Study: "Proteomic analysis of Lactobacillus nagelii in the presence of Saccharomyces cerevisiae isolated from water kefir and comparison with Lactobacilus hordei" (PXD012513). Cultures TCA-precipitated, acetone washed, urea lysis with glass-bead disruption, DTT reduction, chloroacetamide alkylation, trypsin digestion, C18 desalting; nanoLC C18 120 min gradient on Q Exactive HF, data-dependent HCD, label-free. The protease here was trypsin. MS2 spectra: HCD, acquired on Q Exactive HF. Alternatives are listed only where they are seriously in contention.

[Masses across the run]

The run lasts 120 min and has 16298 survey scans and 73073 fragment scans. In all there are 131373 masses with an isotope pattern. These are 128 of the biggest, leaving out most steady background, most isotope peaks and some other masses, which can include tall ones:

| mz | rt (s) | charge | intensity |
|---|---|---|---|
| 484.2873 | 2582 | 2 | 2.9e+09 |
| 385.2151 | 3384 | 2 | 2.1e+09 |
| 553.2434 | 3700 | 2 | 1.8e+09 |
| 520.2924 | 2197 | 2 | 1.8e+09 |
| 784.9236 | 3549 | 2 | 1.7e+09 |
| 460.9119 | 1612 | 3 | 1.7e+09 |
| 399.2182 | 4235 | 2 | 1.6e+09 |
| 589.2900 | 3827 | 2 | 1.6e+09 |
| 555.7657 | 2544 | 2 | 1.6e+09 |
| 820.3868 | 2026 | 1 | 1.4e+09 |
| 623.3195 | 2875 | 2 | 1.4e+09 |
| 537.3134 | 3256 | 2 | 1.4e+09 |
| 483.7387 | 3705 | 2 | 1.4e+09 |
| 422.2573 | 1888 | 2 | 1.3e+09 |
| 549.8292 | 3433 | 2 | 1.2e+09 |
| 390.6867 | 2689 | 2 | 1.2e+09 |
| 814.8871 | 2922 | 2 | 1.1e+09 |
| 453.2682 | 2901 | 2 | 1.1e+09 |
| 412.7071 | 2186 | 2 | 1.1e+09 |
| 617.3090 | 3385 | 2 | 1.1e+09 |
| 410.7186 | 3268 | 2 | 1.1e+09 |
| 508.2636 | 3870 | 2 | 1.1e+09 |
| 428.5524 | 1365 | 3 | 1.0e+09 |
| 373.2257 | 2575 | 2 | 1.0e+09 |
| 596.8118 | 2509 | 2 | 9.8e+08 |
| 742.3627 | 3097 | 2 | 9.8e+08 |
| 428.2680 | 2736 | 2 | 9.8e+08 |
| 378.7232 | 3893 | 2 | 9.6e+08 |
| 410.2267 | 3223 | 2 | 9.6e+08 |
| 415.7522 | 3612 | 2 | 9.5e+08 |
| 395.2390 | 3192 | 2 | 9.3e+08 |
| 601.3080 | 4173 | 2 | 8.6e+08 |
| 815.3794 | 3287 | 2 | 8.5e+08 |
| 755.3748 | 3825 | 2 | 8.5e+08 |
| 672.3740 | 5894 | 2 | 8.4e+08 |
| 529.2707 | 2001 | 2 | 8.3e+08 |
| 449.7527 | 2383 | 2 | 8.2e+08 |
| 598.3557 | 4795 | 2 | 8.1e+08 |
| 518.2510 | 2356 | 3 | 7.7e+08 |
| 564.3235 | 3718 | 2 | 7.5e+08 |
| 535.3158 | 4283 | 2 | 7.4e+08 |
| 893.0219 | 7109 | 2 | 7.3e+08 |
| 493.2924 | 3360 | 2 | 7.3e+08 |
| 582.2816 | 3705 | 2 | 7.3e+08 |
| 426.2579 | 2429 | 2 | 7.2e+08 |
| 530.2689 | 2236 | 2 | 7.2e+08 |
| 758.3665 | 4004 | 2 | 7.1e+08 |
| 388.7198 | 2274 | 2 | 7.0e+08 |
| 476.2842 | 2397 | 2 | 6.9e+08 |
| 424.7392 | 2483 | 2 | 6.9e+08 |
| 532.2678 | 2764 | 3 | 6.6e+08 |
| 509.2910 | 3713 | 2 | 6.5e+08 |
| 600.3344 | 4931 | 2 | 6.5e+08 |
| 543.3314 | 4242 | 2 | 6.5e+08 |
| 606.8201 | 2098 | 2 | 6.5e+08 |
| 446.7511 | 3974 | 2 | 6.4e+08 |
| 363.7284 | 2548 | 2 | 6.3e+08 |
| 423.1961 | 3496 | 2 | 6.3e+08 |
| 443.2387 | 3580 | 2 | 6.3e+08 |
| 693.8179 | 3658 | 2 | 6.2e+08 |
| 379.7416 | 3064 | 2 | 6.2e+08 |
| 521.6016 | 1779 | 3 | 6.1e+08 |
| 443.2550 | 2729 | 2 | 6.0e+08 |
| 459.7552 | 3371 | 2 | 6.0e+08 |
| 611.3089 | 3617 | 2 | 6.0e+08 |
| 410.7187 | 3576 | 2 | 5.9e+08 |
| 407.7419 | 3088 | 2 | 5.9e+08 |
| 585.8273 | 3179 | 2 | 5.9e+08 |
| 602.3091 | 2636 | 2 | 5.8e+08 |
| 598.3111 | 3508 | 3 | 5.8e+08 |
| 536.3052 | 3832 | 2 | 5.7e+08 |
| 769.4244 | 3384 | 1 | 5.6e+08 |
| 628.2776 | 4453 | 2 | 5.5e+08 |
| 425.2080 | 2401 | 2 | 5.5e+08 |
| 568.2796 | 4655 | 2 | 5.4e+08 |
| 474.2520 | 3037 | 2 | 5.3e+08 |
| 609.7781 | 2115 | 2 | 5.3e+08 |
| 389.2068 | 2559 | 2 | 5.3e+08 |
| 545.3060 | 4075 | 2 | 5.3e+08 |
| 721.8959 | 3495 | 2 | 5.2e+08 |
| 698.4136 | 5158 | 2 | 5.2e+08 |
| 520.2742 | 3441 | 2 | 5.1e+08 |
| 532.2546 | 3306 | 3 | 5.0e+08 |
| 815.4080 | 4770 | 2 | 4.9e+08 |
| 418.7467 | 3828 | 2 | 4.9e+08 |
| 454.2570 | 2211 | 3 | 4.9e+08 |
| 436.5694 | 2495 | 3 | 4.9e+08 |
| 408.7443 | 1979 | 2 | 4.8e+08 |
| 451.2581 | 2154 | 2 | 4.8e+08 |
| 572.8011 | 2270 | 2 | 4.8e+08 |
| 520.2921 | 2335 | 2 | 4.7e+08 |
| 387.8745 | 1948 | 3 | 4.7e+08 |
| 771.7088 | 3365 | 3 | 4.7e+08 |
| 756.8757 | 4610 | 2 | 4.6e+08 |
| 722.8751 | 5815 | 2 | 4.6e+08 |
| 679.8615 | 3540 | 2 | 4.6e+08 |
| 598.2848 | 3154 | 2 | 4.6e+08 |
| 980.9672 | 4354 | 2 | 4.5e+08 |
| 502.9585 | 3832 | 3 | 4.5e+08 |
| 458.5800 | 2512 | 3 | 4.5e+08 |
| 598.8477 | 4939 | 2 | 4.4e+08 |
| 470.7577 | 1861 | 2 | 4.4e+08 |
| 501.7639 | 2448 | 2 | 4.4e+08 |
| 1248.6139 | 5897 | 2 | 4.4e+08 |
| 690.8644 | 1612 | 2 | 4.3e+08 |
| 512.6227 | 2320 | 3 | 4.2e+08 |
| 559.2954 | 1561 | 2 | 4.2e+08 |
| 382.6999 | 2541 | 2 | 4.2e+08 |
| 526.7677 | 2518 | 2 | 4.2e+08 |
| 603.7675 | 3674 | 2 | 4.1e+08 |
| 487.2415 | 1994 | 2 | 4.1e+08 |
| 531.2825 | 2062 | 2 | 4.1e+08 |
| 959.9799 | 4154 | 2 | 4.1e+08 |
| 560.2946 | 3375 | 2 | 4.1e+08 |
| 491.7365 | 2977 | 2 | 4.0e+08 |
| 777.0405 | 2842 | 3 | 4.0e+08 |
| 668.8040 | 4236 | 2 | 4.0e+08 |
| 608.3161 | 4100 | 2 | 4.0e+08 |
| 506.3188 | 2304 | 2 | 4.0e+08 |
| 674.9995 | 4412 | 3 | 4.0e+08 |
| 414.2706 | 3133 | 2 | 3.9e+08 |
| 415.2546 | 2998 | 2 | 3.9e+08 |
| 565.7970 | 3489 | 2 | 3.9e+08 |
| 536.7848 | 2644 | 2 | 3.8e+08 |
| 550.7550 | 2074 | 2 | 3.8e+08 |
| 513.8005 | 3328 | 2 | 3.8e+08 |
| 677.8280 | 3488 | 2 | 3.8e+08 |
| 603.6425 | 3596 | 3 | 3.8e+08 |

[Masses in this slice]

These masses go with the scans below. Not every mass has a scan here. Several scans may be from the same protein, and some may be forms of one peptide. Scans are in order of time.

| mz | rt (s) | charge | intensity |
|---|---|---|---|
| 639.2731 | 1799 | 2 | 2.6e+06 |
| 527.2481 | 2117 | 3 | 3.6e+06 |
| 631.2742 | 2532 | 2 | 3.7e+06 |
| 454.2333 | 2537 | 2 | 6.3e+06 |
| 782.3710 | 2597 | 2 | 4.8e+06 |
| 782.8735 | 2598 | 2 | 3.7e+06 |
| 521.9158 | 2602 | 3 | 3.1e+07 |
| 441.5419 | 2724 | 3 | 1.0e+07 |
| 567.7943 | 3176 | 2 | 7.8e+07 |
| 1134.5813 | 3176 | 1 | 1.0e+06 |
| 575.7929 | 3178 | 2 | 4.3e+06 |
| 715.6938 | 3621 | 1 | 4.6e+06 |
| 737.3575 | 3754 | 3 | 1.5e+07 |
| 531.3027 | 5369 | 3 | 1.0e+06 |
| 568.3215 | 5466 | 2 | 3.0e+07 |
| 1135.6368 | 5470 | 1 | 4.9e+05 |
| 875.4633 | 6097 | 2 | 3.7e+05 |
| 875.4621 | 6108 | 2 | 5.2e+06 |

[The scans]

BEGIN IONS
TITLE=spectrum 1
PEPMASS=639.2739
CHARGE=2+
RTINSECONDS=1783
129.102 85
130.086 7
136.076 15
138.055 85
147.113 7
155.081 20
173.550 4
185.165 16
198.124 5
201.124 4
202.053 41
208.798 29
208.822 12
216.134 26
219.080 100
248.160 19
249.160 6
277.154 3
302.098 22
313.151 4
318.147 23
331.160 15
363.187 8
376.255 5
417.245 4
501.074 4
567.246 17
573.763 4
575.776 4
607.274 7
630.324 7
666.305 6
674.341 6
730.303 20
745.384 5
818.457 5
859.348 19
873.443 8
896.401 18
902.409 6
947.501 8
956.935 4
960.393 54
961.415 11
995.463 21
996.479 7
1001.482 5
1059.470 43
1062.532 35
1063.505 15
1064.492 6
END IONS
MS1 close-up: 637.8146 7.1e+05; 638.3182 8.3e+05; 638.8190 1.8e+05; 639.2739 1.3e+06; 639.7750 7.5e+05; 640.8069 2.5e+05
Ranking: {"AM(+15.99)VTEYGM(+15.99)SEK": 0.99}
From: ATP-dependent zinc metalloprotease FtsH (ftsH, A0A3S6QMJ7, Liquorilactobacillus hordei)
Fragment ions:
| m/z | ion |
|---|---|
| 147.113 | y(1) |
| 363.187 | y(3) |
| 567.246 | y(5) |
| 730.303 | y(6) |
| 859.348 | y(7) |
| 960.393 | y(8) |
| 1059.470 | y(9) |
| 219.080 | b(2) |
| 318.147 | b(3) |
| 129.102 | y(1)-H2O |
| 130.086 | y(1)-NH3 |
| 666.305 | y(6)-CH4SO |
| 896.401 | y(8)-CH4SO |
| 995.463 | y(9)-CH4SO |
| 155.081 | b(2)-CH4SO |
| 607.274 | precursor-CH4SO++ |
| 136.076 | imm Y |

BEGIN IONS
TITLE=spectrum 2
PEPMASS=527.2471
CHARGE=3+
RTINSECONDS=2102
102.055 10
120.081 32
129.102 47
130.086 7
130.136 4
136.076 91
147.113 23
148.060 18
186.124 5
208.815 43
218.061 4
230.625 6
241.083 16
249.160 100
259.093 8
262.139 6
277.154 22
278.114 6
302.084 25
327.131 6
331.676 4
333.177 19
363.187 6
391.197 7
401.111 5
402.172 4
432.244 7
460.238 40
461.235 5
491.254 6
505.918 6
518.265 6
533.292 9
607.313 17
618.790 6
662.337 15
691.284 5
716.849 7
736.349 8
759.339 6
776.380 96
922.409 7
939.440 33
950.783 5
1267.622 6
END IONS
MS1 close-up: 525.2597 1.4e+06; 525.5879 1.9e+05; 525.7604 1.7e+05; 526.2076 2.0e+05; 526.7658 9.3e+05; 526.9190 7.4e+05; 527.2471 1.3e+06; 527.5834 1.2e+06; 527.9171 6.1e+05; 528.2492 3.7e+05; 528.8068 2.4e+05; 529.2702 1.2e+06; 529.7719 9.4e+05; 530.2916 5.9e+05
Ranking: {"M(+15.99)PVKQDEEFPSEK": 0.99}
From: ATP-dependent zinc metalloprotease FtsH (ftsH, A0A3S6QMJ7, Liquorilactobacillus hordei)
Fragment ions:
| m/z | ion |
|---|---|
| 147.113 | y(1) |
| 363.187 | y(3) |
| 460.238 | y(4) |
| 230.625 | y(4)++ |
| 607.313 | y(5) |
| 736.349 | y(6) |
| 618.790 | y(10)++ |
| 716.849 | y(12)++ |
| 129.102 | y(1)-H2O |
| 130.086 | y(1)-NH3 |
| 505.918 | precursor-CH4SO+++ |
| 102.055 | imm E |
| 120.081 | imm F |
Likely also present: LYNETVADK/2 at m/z 526.77, with y(2) 262.139, b(2) 277.154, y(3) 333.177, b(3) 391.197, y(4) 432.244, y(5) 533.292, y(6) 662.337, y(7) 776.380, y(8) 939.440

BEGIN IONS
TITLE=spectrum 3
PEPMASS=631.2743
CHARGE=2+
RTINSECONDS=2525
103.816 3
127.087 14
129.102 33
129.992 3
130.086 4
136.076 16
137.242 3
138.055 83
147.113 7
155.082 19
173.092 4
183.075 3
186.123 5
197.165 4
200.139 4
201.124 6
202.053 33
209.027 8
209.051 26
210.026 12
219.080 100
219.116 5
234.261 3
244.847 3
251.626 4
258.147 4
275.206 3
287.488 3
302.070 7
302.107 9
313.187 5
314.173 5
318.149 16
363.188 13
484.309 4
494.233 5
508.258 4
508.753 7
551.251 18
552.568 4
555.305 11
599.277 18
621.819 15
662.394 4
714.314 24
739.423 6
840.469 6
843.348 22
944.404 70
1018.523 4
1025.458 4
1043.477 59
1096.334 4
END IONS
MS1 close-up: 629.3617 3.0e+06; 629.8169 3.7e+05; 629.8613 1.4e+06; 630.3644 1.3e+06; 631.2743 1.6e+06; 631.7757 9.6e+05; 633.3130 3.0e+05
Against scan 1, this peptide measures about 16.00 Da lighter. The peaks in common include scan 1's b(2), b(3), y(1) and y(3). Shifted by that mass: that scan's y(5) to 551.251, y(6) to 714.314, y(7) to 843.348, y(8) to 944.404, y(9) to 1043.477.
Ranking: {"AM(+15.99)VTEYGMSEK": 0.99}
From: ATP-dependent zinc metalloprotease FtsH (ftsH, A0A3S6QMJ7, Liquorilactobacillus hordei)
Fragment ions:
| m/z | ion |
|---|---|
| 147.113 | y(1) |
| 363.188 | y(3) |
| 494.233 | y(4) |
| 551.251 | y(5) |
| 714.314 | y(6) |
| 843.348 | y(7) |
| 944.404 | y(8) |
| 1043.477 | y(9) |
| 219.080 | b(2) |
| 318.149 | b(3) |
| 129.102 | y(1)-H2O |
| 130.086 | y(1)-NH3 |
| 258.147 | y(2)-H2O |
| 1025.458 | y(9)-H2O |
| 155.082 | b(2)-CH4SO |
| 599.277 | precursor-CH4SO++ |
| 201.124 | int. VT |
| 136.076 | imm Y |

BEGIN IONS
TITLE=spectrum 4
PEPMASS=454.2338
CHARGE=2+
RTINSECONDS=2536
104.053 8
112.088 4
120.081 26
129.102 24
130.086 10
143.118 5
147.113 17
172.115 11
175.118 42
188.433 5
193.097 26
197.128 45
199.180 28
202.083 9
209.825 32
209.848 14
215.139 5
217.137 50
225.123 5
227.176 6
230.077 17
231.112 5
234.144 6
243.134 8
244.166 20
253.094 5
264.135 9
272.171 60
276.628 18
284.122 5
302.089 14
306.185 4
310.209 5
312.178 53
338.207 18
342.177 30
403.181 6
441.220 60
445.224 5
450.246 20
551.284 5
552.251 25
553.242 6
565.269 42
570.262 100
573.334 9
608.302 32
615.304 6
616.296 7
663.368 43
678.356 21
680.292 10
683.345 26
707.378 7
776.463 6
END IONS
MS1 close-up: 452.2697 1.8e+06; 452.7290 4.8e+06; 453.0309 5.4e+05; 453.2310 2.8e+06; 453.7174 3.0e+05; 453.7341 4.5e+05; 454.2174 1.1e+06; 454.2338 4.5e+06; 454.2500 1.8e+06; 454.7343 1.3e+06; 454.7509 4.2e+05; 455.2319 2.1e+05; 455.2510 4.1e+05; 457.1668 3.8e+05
Ranking: {"(-17.03)-QIIEEHR": 0.50, "(-17.03)-QLLEEHR": 0.50}
Leucine and isoleucine cannot be told apart here.
From: ATP-dependent zinc metalloprotease FtsH (ftsH, A0A3S6QMJ7, Liquorilactobacillus hordei)
Fragment ions, taking the likeliest candidate:
| m/z | ion |
|---|---|
| 175.118 | y(1) |
| 312.178 | y(2) |
| 441.220 | y(3) |
| 570.262 | y(4) |
| 683.345 | y(5) |
| 342.177 | y(5)++ |
| 225.123 | b(2) |
| 338.207 | b(3) |
| 552.251 | y(4)-H2O |
| 553.242 | y(4)-NH3 |
| 276.628 | y(4)-H2O++ |
| 197.128 | a(2) |
| 310.209 | a(3) |
| 199.180 | int. II-CO |
| 215.139 | int. IE-CO |
| 227.176 | int. II |
| 243.134 | int. IE |
| 112.088 | imm R-NH3 |

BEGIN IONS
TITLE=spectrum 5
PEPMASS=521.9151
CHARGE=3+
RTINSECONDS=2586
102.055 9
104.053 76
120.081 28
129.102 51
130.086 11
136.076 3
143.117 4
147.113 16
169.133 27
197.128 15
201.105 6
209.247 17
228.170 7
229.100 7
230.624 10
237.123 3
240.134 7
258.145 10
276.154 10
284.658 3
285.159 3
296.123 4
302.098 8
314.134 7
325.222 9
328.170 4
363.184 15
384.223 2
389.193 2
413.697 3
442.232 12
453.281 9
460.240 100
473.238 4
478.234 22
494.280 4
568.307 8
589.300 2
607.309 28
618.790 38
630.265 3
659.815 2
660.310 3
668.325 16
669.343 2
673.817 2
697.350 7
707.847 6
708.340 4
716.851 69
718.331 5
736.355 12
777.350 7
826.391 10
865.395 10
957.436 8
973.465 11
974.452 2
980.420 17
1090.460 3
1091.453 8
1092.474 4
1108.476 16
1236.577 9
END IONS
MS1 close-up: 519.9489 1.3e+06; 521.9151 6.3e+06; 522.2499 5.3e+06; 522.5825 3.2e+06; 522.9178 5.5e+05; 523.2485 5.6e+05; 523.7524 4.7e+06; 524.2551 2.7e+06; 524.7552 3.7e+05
Relative to scan 2, the neutral mass is about 16.00 Da lighter. Shared peaks include scan 2's y(1), y(3), y(4), y(4)++, y(5), y(6), y(10)++ and y(12)++.
Ranking: {"MPVKQDEEFPSEK": 0.99}
From: ATP-dependent zinc metalloprotease FtsH (ftsH, A0A3S6QMJ7, Liquorilactobacillus hordei)
Fragment ions:
| m/z | ion |
|---|---|
| 147.113 | y(1) |
| 276.154 | y(2) |
| 363.184 | y(3) |
| 460.240 | y(4) |
| 230.624 | y(4)++ |
| 607.309 | y(5) |
| 736.355 | y(6) |
| 865.395 | y(7) |
| 980.420 | y(8) |
| 1108.476 | y(9) |
| 1236.577 | y(10) |
| 618.790 | y(10)++ |
| 668.325 | y(11)++ |
| 716.851 | y(12)++ |
| 478.234 | y(12)+++ |
| 229.100 | b(2) |
| 328.170 | b(3) |
| 957.436 | b(8) |
| 129.102 | y(1)-H2O |
| 130.086 | y(1)-NH3 |
| 258.145 | y(2)-H2O |
| 442.232 | y(4)-H2O |
| 589.300 | y(5)-H2O |
| 1090.460 | y(9)-H2O |
| 1091.453 | y(9)-NH3 |
| 659.815 | y(11)-NH3++ |
| 707.847 | y(12)-H2O++ |
| 708.340 | y(12)-NH3++ |
| 201.105 | a(2) |
| 169.133 | int. PV-CO |
| 197.128 | int. PV |
| 228.170 | int. VK |
| 296.123 | int. PSE-H2O |
| 314.134 | int. PSE |
| 325.222 | int. PVK |
| 453.281 | int. PVKQ |
| 568.307 | int. PVKQD |
| 697.350 | int. PVKQDE |
| 102.055 | imm E |
| 104.053 | imm M |
| 120.081 | imm F |

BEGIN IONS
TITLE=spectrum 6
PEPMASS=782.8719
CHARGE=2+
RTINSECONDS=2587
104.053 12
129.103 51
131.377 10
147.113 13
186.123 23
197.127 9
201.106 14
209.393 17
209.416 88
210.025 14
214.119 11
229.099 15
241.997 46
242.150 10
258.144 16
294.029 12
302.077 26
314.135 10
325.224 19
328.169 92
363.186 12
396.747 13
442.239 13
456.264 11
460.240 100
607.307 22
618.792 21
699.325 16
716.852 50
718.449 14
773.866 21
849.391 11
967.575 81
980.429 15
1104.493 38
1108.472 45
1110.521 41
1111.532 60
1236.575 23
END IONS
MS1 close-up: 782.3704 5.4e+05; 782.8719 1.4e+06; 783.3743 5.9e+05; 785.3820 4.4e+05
Ranking: {"MPVKQDEEFPSEK with an M+1 precursor": 0.99}
From: ATP-dependent zinc metalloprotease FtsH (ftsH, A0A3S6QMJ7, Liquorilactobacillus hordei)
Fragment ions:
| m/z | ion |
|---|---|
| 147.113 | y(1) |
| 363.186 | y(3) |
| 460.240 | y(4) |
| 607.307 | y(5) |
| 980.429 | y(8) |
| 1108.472 | y(9) |
| 1236.575 | y(10) |
| 618.792 | y(10)++ |
| 716.852 | y(12)++ |
| 229.099 | b(2) |
| 328.169 | b(3) |
| 456.264 | b(4) |
| 1104.493 | b(9) |
| 129.103 | y(1)-H2O |
| 258.144 | y(2)-H2O |
| 201.106 | a(2) |
| 773.866 | precursor-NH3++ |
| 197.127 | int. PV |
| 314.135 | int. PSE |
| 325.224 | int. PVK |
| 104.053 | imm M |

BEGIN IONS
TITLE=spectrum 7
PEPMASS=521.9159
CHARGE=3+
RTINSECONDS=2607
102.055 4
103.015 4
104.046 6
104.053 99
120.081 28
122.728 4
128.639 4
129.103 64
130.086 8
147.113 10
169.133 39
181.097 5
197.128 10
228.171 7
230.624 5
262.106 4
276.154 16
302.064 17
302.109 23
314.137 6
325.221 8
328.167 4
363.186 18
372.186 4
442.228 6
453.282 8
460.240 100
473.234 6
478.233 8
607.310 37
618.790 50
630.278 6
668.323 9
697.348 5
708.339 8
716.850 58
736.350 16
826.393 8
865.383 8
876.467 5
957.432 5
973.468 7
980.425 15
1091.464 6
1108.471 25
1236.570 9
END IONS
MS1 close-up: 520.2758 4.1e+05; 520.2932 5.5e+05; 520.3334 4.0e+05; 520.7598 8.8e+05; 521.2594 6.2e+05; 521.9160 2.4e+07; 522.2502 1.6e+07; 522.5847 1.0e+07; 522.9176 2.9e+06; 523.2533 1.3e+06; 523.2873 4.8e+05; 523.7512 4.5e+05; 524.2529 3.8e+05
Same precursor as scan 5 and at about the same time. The peaks in common include that scan's y(7), y(8), y(9), y(10), y(10)++, y(11)++, y(12)++ and y(12)+++.
Ranking: {"MPVKQDEEFPSEK": 0.99}
From: ATP-dependent zinc metalloprotease FtsH (ftsH, A0A3S6QMJ7, Liquorilactobacillus hordei)
Fragment ions:
| m/z | ion |
|---|---|
| 147.113 | y(1) |
| 276.154 | y(2) |
| 363.186 | y(3) |
| 460.240 | y(4) |
| 230.624 | y(4)++ |
| 607.310 | y(5) |
| 736.350 | y(6) |
| 865.383 | y(7) |
| 980.425 | y(8) |
| 1108.471 | y(9) |
| 1236.570 | y(10) |
| 618.790 | y(10)++ |
| 668.323 | y(11)++ |
| 716.850 | y(12)++ |
| 478.233 | y(12)+++ |
| 328.167 | b(3) |
| 957.432 | b(8) |
| 129.103 | y(1)-H2O |
| 130.086 | y(1)-NH3 |
| 442.228 | y(4)-H2O |
| 1091.464 | y(9)-NH3 |
| 708.339 | y(12)-NH3++ |
| 169.133 | int. PV-CO |
| 197.128 | int. PV |
| 228.171 | int. VK |
| 314.137 | int. PSE |
| 325.221 | int. PVK |
| 372.186 | int. KQD |
| 453.282 | int. PVKQ |
| 697.348 | int. PVKQDE |
| 102.055 | imm E |
| 104.053 | imm M |
| 120.081 | imm F |

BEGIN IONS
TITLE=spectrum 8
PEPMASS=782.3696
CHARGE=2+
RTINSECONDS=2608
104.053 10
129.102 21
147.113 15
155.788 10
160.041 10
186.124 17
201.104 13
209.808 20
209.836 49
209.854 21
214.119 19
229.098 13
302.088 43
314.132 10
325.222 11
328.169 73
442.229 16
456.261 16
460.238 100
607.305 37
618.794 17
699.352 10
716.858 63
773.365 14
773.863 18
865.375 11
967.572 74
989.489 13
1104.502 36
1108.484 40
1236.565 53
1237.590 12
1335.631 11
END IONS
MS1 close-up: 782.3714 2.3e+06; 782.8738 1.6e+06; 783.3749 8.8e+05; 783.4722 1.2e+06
Same neutral mass as scan 5, at another charge and at about the same time. Recurring here: that scan's b(3), y(1), y(4), y(5), y(9), y(10), y(10)++ and y(12)++.
Ranking: {"MPVKQDEEFPSEK": 0.99}
From: ATP-dependent zinc metalloprotease FtsH (ftsH, A0A3S6QMJ7, Liquorilactobacillus hordei)
Fragment ions:
| m/z | ion |
|---|---|
| 147.113 | y(1) |
| 460.238 | y(4) |
| 607.305 | y(5) |
| 1108.484 | y(9) |
| 1236.565 | y(10) |
| 618.794 | y(10)++ |
| 1335.631 | y(11) |
| 716.858 | y(12)++ |
| 229.098 | b(2) |
| 328.169 | b(3) |
| 456.261 | b(4) |
| 699.352 | b(6) |
| 1104.502 | b(9) |
| 129.102 | y(1)-H2O |
| 442.229 | y(4)-H2O |
| 201.104 | a(2) |
| 773.365 | precursor-H2O++ |
| 773.863 | precursor-NH3++ |
| 314.132 | int. PSE |
| 325.222 | int. PVK |
| 104.053 | imm M |

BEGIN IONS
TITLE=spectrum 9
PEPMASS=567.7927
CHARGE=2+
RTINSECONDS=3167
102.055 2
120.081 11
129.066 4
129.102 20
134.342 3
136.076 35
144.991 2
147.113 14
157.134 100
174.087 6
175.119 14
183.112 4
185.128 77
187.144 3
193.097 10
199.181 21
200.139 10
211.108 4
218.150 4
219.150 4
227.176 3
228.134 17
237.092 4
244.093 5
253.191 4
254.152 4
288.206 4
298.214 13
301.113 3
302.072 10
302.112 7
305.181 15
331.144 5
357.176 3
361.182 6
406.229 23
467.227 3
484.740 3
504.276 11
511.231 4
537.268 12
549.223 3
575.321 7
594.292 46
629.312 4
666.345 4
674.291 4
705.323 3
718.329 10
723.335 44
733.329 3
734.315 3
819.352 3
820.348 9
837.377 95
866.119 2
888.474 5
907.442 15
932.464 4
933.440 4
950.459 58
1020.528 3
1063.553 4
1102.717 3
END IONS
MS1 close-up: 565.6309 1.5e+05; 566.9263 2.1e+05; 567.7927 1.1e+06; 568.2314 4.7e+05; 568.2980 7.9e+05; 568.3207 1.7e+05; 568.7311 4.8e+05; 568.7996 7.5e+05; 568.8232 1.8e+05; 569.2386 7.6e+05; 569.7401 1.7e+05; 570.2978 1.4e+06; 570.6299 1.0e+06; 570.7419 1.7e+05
Ranking: {"ALLNEGMTSAK": 0.99}
From: ATP-dependent zinc metalloprotease FtsH (ftsH, A0A3S6QMJ7, Liquorilactobacillus hordei)
Fragment ions:
| m/z | ion |
|---|---|
| 147.113 | y(1) |
| 218.150 | y(2) |
| 305.181 | y(3) |
| 406.229 | y(4) |
| 537.268 | y(5) |
| 594.292 | y(6) |
| 723.335 | y(7) |
| 837.377 | y(8) |
| 950.459 | y(9) |
| 1063.553 | y(10) |
| 185.128 | b(2) |
| 298.214 | b(3) |
| 129.102 | y(1)-H2O |
| 200.139 | y(2)-H2O |
| 705.323 | y(7)-H2O |
| 820.348 | y(8)-NH3 |
| 933.440 | y(9)-NH3 |
| 467.227 | y(9)-NH3++ |
| 157.134 | a(2) |
| 199.181 | int. LL-CO |
| 227.176 | int. LL |
| 228.134 | int. LN |
| 244.093 | int. NE |
| 301.113 | int. NEG |
| 357.176 | int. LNE |
| 102.055 | imm E |

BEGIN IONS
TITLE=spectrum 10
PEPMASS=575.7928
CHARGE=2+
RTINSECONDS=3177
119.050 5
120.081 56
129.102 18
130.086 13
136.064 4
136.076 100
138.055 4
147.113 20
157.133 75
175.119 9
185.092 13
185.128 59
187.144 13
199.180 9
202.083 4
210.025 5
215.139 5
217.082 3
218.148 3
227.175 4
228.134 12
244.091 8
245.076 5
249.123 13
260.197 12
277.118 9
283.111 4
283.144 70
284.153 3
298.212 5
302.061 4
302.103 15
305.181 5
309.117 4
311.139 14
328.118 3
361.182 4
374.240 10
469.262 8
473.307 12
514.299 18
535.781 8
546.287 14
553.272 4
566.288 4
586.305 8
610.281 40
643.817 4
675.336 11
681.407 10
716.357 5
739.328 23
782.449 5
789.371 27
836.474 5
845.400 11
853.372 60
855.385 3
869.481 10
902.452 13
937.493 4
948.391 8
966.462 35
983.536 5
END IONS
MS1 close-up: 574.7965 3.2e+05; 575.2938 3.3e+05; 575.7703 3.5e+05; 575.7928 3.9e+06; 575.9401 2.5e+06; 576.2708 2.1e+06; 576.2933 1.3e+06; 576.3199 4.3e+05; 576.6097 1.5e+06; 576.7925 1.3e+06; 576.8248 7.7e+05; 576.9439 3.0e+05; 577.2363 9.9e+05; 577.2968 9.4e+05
Relative to scan 9, the neutral mass is about 16.00 Da heavier. Shared peaks include that scan's b(2), b(3), y(1), y(2) and y(3). Moved by the same mass: scan 9's y(6) to 610.281, y(7) to 739.328, y(8) to 853.372, y(9) to 966.462.
Ranking: {"ALLNEGM(+15.99)TSAK": 0.99}
From: ATP-dependent zinc metalloprotease FtsH (ftsH, A0A3S6QMJ7, Liquorilactobacillus hordei)
Fragment ions:
| m/z | ion |
|---|---|
| 147.113 | y(1) |
| 218.148 | y(2) |
| 305.181 | y(3) |
| 610.281 | y(6) |
| 739.328 | y(7) |
| 853.372 | y(8) |
| 966.462 | y(9) |
| 185.128 | b(2) |
| 298.212 | b(3) |
| 129.102 | y(1)-H2O |
| 130.086 | y(1)-NH3 |
| 546.287 | y(6)-CH4SO |
| 789.371 | y(8)-CH4SO |
| 902.452 | y(9)-CH4SO |
| 157.133 | a(2) |
Likely also present: YFEDTSNSTAHVNLK/3 at m/z 575.94, with y(2) 260.197, b(2) 311.139, y(3) 374.240, y(4) 473.307, y(6) 681.407, y(7) 782.449, y(8) 869.481

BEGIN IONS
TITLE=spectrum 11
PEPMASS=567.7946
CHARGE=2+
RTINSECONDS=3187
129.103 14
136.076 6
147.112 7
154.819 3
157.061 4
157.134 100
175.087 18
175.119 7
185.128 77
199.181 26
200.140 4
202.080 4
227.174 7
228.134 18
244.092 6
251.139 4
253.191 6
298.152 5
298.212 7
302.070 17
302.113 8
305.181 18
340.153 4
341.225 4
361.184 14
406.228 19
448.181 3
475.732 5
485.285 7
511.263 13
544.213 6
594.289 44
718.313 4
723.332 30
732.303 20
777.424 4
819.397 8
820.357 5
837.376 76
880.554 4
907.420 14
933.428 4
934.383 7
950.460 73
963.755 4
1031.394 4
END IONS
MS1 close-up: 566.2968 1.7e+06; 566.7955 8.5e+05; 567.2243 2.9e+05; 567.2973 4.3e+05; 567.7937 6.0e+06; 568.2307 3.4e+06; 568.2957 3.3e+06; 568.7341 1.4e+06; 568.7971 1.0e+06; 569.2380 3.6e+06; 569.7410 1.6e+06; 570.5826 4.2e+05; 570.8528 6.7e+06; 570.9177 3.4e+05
Same precursor as scan 9 and at about the same time. The peaks in common include scan 9's b(3), y(1), y(3), y(4), y(6), y(7), y(8) and y(9).
Ranking: {"ALLNEGMTSAK": 0.99}
From: ATP-dependent zinc metalloprotease FtsH (ftsH, A0A3S6QMJ7, Liquorilactobacillus hordei)
Fragment ions:
| m/z | ion |
|---|---|
| 147.112 | y(1) |
| 305.181 | y(3) |
| 406.228 | y(4) |
| 594.289 | y(6) |
| 723.332 | y(7) |
| 837.376 | y(8) |
| 950.460 | y(9) |
| 475.732 | y(9)++ |
| 185.128 | b(2) |
| 298.212 | b(3) |
| 129.103 | y(1)-H2O |
| 200.140 | y(2)-H2O |
| 933.428 | y(9)-NH3 |
| 157.134 | a(2) |
| 199.181 | int. LL-CO |
| 227.174 | int. LL |
| 228.134 | int. LN |
| 244.092 | int. NE |

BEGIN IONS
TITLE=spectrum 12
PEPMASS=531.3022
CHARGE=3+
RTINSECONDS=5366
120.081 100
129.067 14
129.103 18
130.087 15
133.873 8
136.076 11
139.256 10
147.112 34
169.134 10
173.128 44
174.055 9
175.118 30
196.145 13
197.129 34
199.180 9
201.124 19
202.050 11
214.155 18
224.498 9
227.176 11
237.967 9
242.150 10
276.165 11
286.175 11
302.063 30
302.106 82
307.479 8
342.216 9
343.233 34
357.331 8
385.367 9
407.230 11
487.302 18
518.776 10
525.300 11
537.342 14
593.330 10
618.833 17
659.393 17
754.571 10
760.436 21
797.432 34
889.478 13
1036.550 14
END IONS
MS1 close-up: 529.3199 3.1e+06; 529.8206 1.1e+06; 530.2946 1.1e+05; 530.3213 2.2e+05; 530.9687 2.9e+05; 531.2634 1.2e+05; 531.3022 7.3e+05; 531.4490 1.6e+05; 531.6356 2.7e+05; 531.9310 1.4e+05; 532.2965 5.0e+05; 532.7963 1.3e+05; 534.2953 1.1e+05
Ranking: {"QILSLFETGKMPVK with an M+1 precursor": 0.99}
From: ATP-dependent zinc metalloprotease FtsH (ftsH, A0A3S6QMJ7, Liquorilactobacillus hordei)
Fragment ions:
| m/z | ion |
|---|---|
| 147.112 | y(1) |
| 343.233 | y(3) |
| 659.393 | y(6) |
| 760.436 | y(7) |
| 889.478 | y(8) |
| 1036.550 | y(9) |
| 518.776 | y(9)++ |
| 618.833 | y(11)++ |
| 242.150 | b(2) |
| 129.103 | y(1)-H2O |
| 130.087 | y(1)-NH3 |
| 537.342 | b(5)-H2O |
| 214.155 | a(2) |
| 120.081 | imm F |

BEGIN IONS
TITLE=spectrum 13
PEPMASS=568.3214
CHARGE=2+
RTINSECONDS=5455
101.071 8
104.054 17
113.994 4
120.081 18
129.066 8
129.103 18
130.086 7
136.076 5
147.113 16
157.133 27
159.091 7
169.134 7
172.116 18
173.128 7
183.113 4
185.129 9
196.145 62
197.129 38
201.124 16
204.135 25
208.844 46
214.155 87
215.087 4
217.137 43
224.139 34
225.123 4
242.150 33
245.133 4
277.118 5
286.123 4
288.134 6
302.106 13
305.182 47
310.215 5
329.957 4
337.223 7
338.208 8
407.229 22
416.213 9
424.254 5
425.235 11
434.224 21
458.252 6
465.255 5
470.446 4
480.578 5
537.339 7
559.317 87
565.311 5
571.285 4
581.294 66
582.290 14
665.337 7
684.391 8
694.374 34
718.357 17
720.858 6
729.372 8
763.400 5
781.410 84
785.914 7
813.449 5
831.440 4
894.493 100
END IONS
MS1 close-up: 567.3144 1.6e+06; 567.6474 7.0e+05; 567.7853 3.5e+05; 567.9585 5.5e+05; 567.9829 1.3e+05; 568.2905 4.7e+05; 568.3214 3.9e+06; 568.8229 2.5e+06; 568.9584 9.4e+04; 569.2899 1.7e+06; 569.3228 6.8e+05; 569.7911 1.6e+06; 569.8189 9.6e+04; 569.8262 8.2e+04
Ranking: {"QILSLFETGK": 0.99}
From: ATP-dependent zinc metalloprotease FtsH (ftsH, A0A3S6QMJ7, Liquorilactobacillus hordei)
Fragment ions:
| m/z | ion |
|---|---|
| 147.113 | y(1) |
| 204.135 | y(2) |
| 305.182 | y(3) |
| 434.224 | y(4) |
| 581.294 | y(5) |
| 694.374 | y(6) |
| 781.410 | y(7) |
| 894.493 | y(8) |
| 242.150 | b(2) |
| 129.103 | y(1)-H2O |
| 130.086 | y(1)-NH3 |
| 416.213 | y(4)-H2O |
| 763.400 | y(7)-H2O |
| 224.139 | b(2)-H2O |
| 225.123 | b(2)-NH3 |
| 337.223 | b(3)-H2O |
| 338.208 | b(3)-NH3 |
| 424.254 | b(4)-H2O |
| 425.235 | b(4)-NH3 |
| 537.339 | b(5)-H2O |
| 813.449 | b(7)-H2O |
| 101.071 | a(1) |
| 214.155 | a(2) |
| 559.317 | precursor-H2O++ |
| 173.128 | int. LS-CO |
| 183.113 | int. LS-H2O |
| 201.124 | int. LS |
| 277.118 | int. FE |
| 120.081 | imm F |

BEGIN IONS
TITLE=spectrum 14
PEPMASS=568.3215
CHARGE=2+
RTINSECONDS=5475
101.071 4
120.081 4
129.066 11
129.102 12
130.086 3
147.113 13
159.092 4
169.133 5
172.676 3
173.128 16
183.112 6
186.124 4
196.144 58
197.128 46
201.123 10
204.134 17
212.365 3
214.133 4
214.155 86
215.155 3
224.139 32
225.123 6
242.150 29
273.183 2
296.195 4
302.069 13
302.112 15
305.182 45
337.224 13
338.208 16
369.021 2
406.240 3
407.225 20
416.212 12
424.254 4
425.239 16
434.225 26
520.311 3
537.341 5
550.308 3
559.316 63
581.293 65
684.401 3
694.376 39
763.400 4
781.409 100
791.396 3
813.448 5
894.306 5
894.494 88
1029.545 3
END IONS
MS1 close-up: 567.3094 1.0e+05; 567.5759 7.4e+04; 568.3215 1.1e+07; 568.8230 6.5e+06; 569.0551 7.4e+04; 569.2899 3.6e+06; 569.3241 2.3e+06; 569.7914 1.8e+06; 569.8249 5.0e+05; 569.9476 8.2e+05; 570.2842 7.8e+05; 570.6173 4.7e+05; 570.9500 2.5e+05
The same precursor as scan 13 and at about the same time. The peaks in common include that scan's y(1), y(2), y(3), y(4), y(5), y(6), y(7) and y(8).
Ranking: {"QILSLFETGK": 0.99}
From: ATP-dependent zinc metalloprotease FtsH (ftsH, A0A3S6QMJ7, Liquorilactobacillus hordei)
Fragment ions:
| m/z | ion |
|---|---|
| 147.113 | y(1) |
| 204.134 | y(2) |
| 305.182 | y(3) |
| 434.225 | y(4) |
| 581.293 | y(5) |
| 694.376 | y(6) |
| 781.409 | y(7) |
| 894.494 | y(8) |
| 242.150 | b(2) |
| 129.102 | y(1)-H2O |
| 130.086 | y(1)-NH3 |
| 186.124 | y(2)-H2O |
| 416.212 | y(4)-H2O |
| 763.400 | y(7)-H2O |
| 224.139 | b(2)-H2O |
| 225.123 | b(2)-NH3 |
| 337.224 | b(3)-H2O |
| 338.208 | b(3)-NH3 |
| 424.254 | b(4)-H2O |
| 425.239 | b(4)-NH3 |
| 537.341 | b(5)-H2O |
| 813.448 | b(7)-H2O |
| 101.071 | a(1) |
| 214.155 | a(2) |
| 559.316 | precursor-H2O++ |
| 173.128 | int. LS-CO |
| 183.112 | int. LS-H2O |
| 201.123 | int. LS |
| 120.081 | imm F |

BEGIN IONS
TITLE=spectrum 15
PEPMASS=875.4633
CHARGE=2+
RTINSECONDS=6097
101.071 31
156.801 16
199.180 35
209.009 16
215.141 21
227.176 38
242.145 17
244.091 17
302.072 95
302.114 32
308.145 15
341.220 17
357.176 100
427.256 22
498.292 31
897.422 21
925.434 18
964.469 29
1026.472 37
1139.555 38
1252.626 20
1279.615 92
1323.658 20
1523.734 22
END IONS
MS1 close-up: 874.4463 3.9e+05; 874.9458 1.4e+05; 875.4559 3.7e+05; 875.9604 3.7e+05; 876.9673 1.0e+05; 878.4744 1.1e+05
Ranking: {"IIAEALLEYETLDEK": 0.90}
From: ATP-dependent zinc metalloprotease FtsH (ftsH, A0A3S6QMJ7, Liquorilactobacillus hordei)
Fragment ions:
| m/z | ion |
|---|---|
| 897.422 | y(7) |
| 1026.472 | y(8) |
| 1139.555 | y(9) |
| 1252.626 | y(10) |
| 1323.658 | y(11) |
| 1523.734 | y(13) |
| 227.176 | b(2) |
| 427.256 | b(4) |
| 498.292 | b(5) |
| 199.180 | a(2) |

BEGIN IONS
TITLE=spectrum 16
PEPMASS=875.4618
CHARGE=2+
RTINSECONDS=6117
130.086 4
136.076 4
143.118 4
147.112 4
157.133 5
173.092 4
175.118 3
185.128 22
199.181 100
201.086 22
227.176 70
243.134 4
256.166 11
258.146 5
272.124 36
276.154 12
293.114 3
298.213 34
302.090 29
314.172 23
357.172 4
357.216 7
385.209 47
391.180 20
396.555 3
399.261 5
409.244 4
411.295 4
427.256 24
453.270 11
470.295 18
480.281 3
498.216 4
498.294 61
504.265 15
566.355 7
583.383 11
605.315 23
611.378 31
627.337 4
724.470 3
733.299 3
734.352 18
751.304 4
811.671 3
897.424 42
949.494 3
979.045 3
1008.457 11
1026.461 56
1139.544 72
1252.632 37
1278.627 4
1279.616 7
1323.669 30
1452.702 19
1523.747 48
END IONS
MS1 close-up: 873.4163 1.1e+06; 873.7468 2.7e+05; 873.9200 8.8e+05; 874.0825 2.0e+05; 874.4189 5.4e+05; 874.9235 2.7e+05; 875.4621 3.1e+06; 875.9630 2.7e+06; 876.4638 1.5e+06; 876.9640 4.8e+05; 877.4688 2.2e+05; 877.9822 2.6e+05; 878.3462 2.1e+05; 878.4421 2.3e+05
The same precursor as scan 15 and at about the same time. The peaks in common include that scan's b(4), b(5), y(7), y(8), y(9), y(10), y(11) and y(13).
Ranking: {"IIAEALLEYETLDEK": 0.99}
From: ATP-dependent zinc metalloprotease FtsH (ftsH, A0A3S6QMJ7, Liquorilactobacillus hordei)
Fragment ions:
| m/z | ion |
|---|---|
| 147.112 | y(1) |
| 276.154 | y(2) |
| 391.180 | y(3) |
| 504.265 | y(4) |
| 605.315 | y(5) |
| 734.352 | y(6) |
| 897.424 | y(7) |
| 1026.461 | y(8) |
| 1139.544 | y(9) |
| 1252.632 | y(10) |
| 1323.669 | y(11) |
| 1452.702 | y(12) |
| 1523.747 | y(13) |
| 227.176 | b(2) |
| 298.213 | b(3) |
| 427.256 | b(4) |
| 498.294 | b(5) |
| 611.378 | b(6) |
| 724.470 | b(7) |
| 130.086 | y(1)-NH3 |
| 258.146 | y(2)-H2O |
| 1008.457 | y(8)-H2O |
| 409.244 | b(4)-H2O |
| 480.281 | b(5)-H2O |
| 199.181 | a(2) |
| 399.261 | a(4) |
| 470.295 | a(5) |
| 583.383 | a(6) |
| 157.133 | int. IA-CO |
| 173.092 | int. AE-CO |
| 185.128 | int. IA |
| 201.086 | int. AE |
| 243.134 | int. LE |
| 272.124 | int. AEA |
| 293.114 | int. EY |
| 314.172 | int. IAE |
| 385.209 | int. IAEA |
| 136.076 | imm Y |

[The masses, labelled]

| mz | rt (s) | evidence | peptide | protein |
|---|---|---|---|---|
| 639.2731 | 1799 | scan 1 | AM(+15.99)VTEYGM(+15.99)SEK | ftsH |
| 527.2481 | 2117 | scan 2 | M(+15.99)PVKQDEEFPSEK | ftsH |
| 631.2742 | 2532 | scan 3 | AM(+15.99)VTEYGMSEK | ftsH |
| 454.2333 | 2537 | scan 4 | (-17.03)-QIIEEHR (I or L uncertain) | ftsH |
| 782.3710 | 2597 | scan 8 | MPVKQDEEFPSEK | ftsH |
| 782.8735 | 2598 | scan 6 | MPVKQDEEFPSEK with an M+1 precursor | ftsH |
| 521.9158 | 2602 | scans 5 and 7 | MPVKQDEEFPSEK | ftsH |
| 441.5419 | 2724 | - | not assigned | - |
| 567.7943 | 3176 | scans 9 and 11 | ALLNEGMTSAK | ftsH |
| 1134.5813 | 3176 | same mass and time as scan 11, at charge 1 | ALLNEGMTSAK | ftsH |
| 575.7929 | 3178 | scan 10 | ALLNEGM(+15.99)TSAK | ftsH |
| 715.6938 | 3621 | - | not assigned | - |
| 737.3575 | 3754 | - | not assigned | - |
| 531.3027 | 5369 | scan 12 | QILSLFETGKMPVK with an M+1 precursor | ftsH |
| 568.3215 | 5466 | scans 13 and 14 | QILSLFETGK | ftsH |
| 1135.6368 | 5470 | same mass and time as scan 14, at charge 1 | QILSLFETGK | ftsH |
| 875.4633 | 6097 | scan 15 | IIAEALLEYETLDEK | ftsH |
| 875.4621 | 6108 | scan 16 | IIAEALLEYETLDEK | ftsH |

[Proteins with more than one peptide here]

- Scans 1, 2, 3, 4, 5, 6, 7, 8, 9, 10, 11, 12, 13, 14, 15 and 16: 7 peptides of ATP-dependent zinc metalloprotease FtsH (ftsH, A0A3S6QMJ7, Liquorilactobacillus hordei). These scans cover residues 536-546, 584-601 and 606-643 of its 685 residues.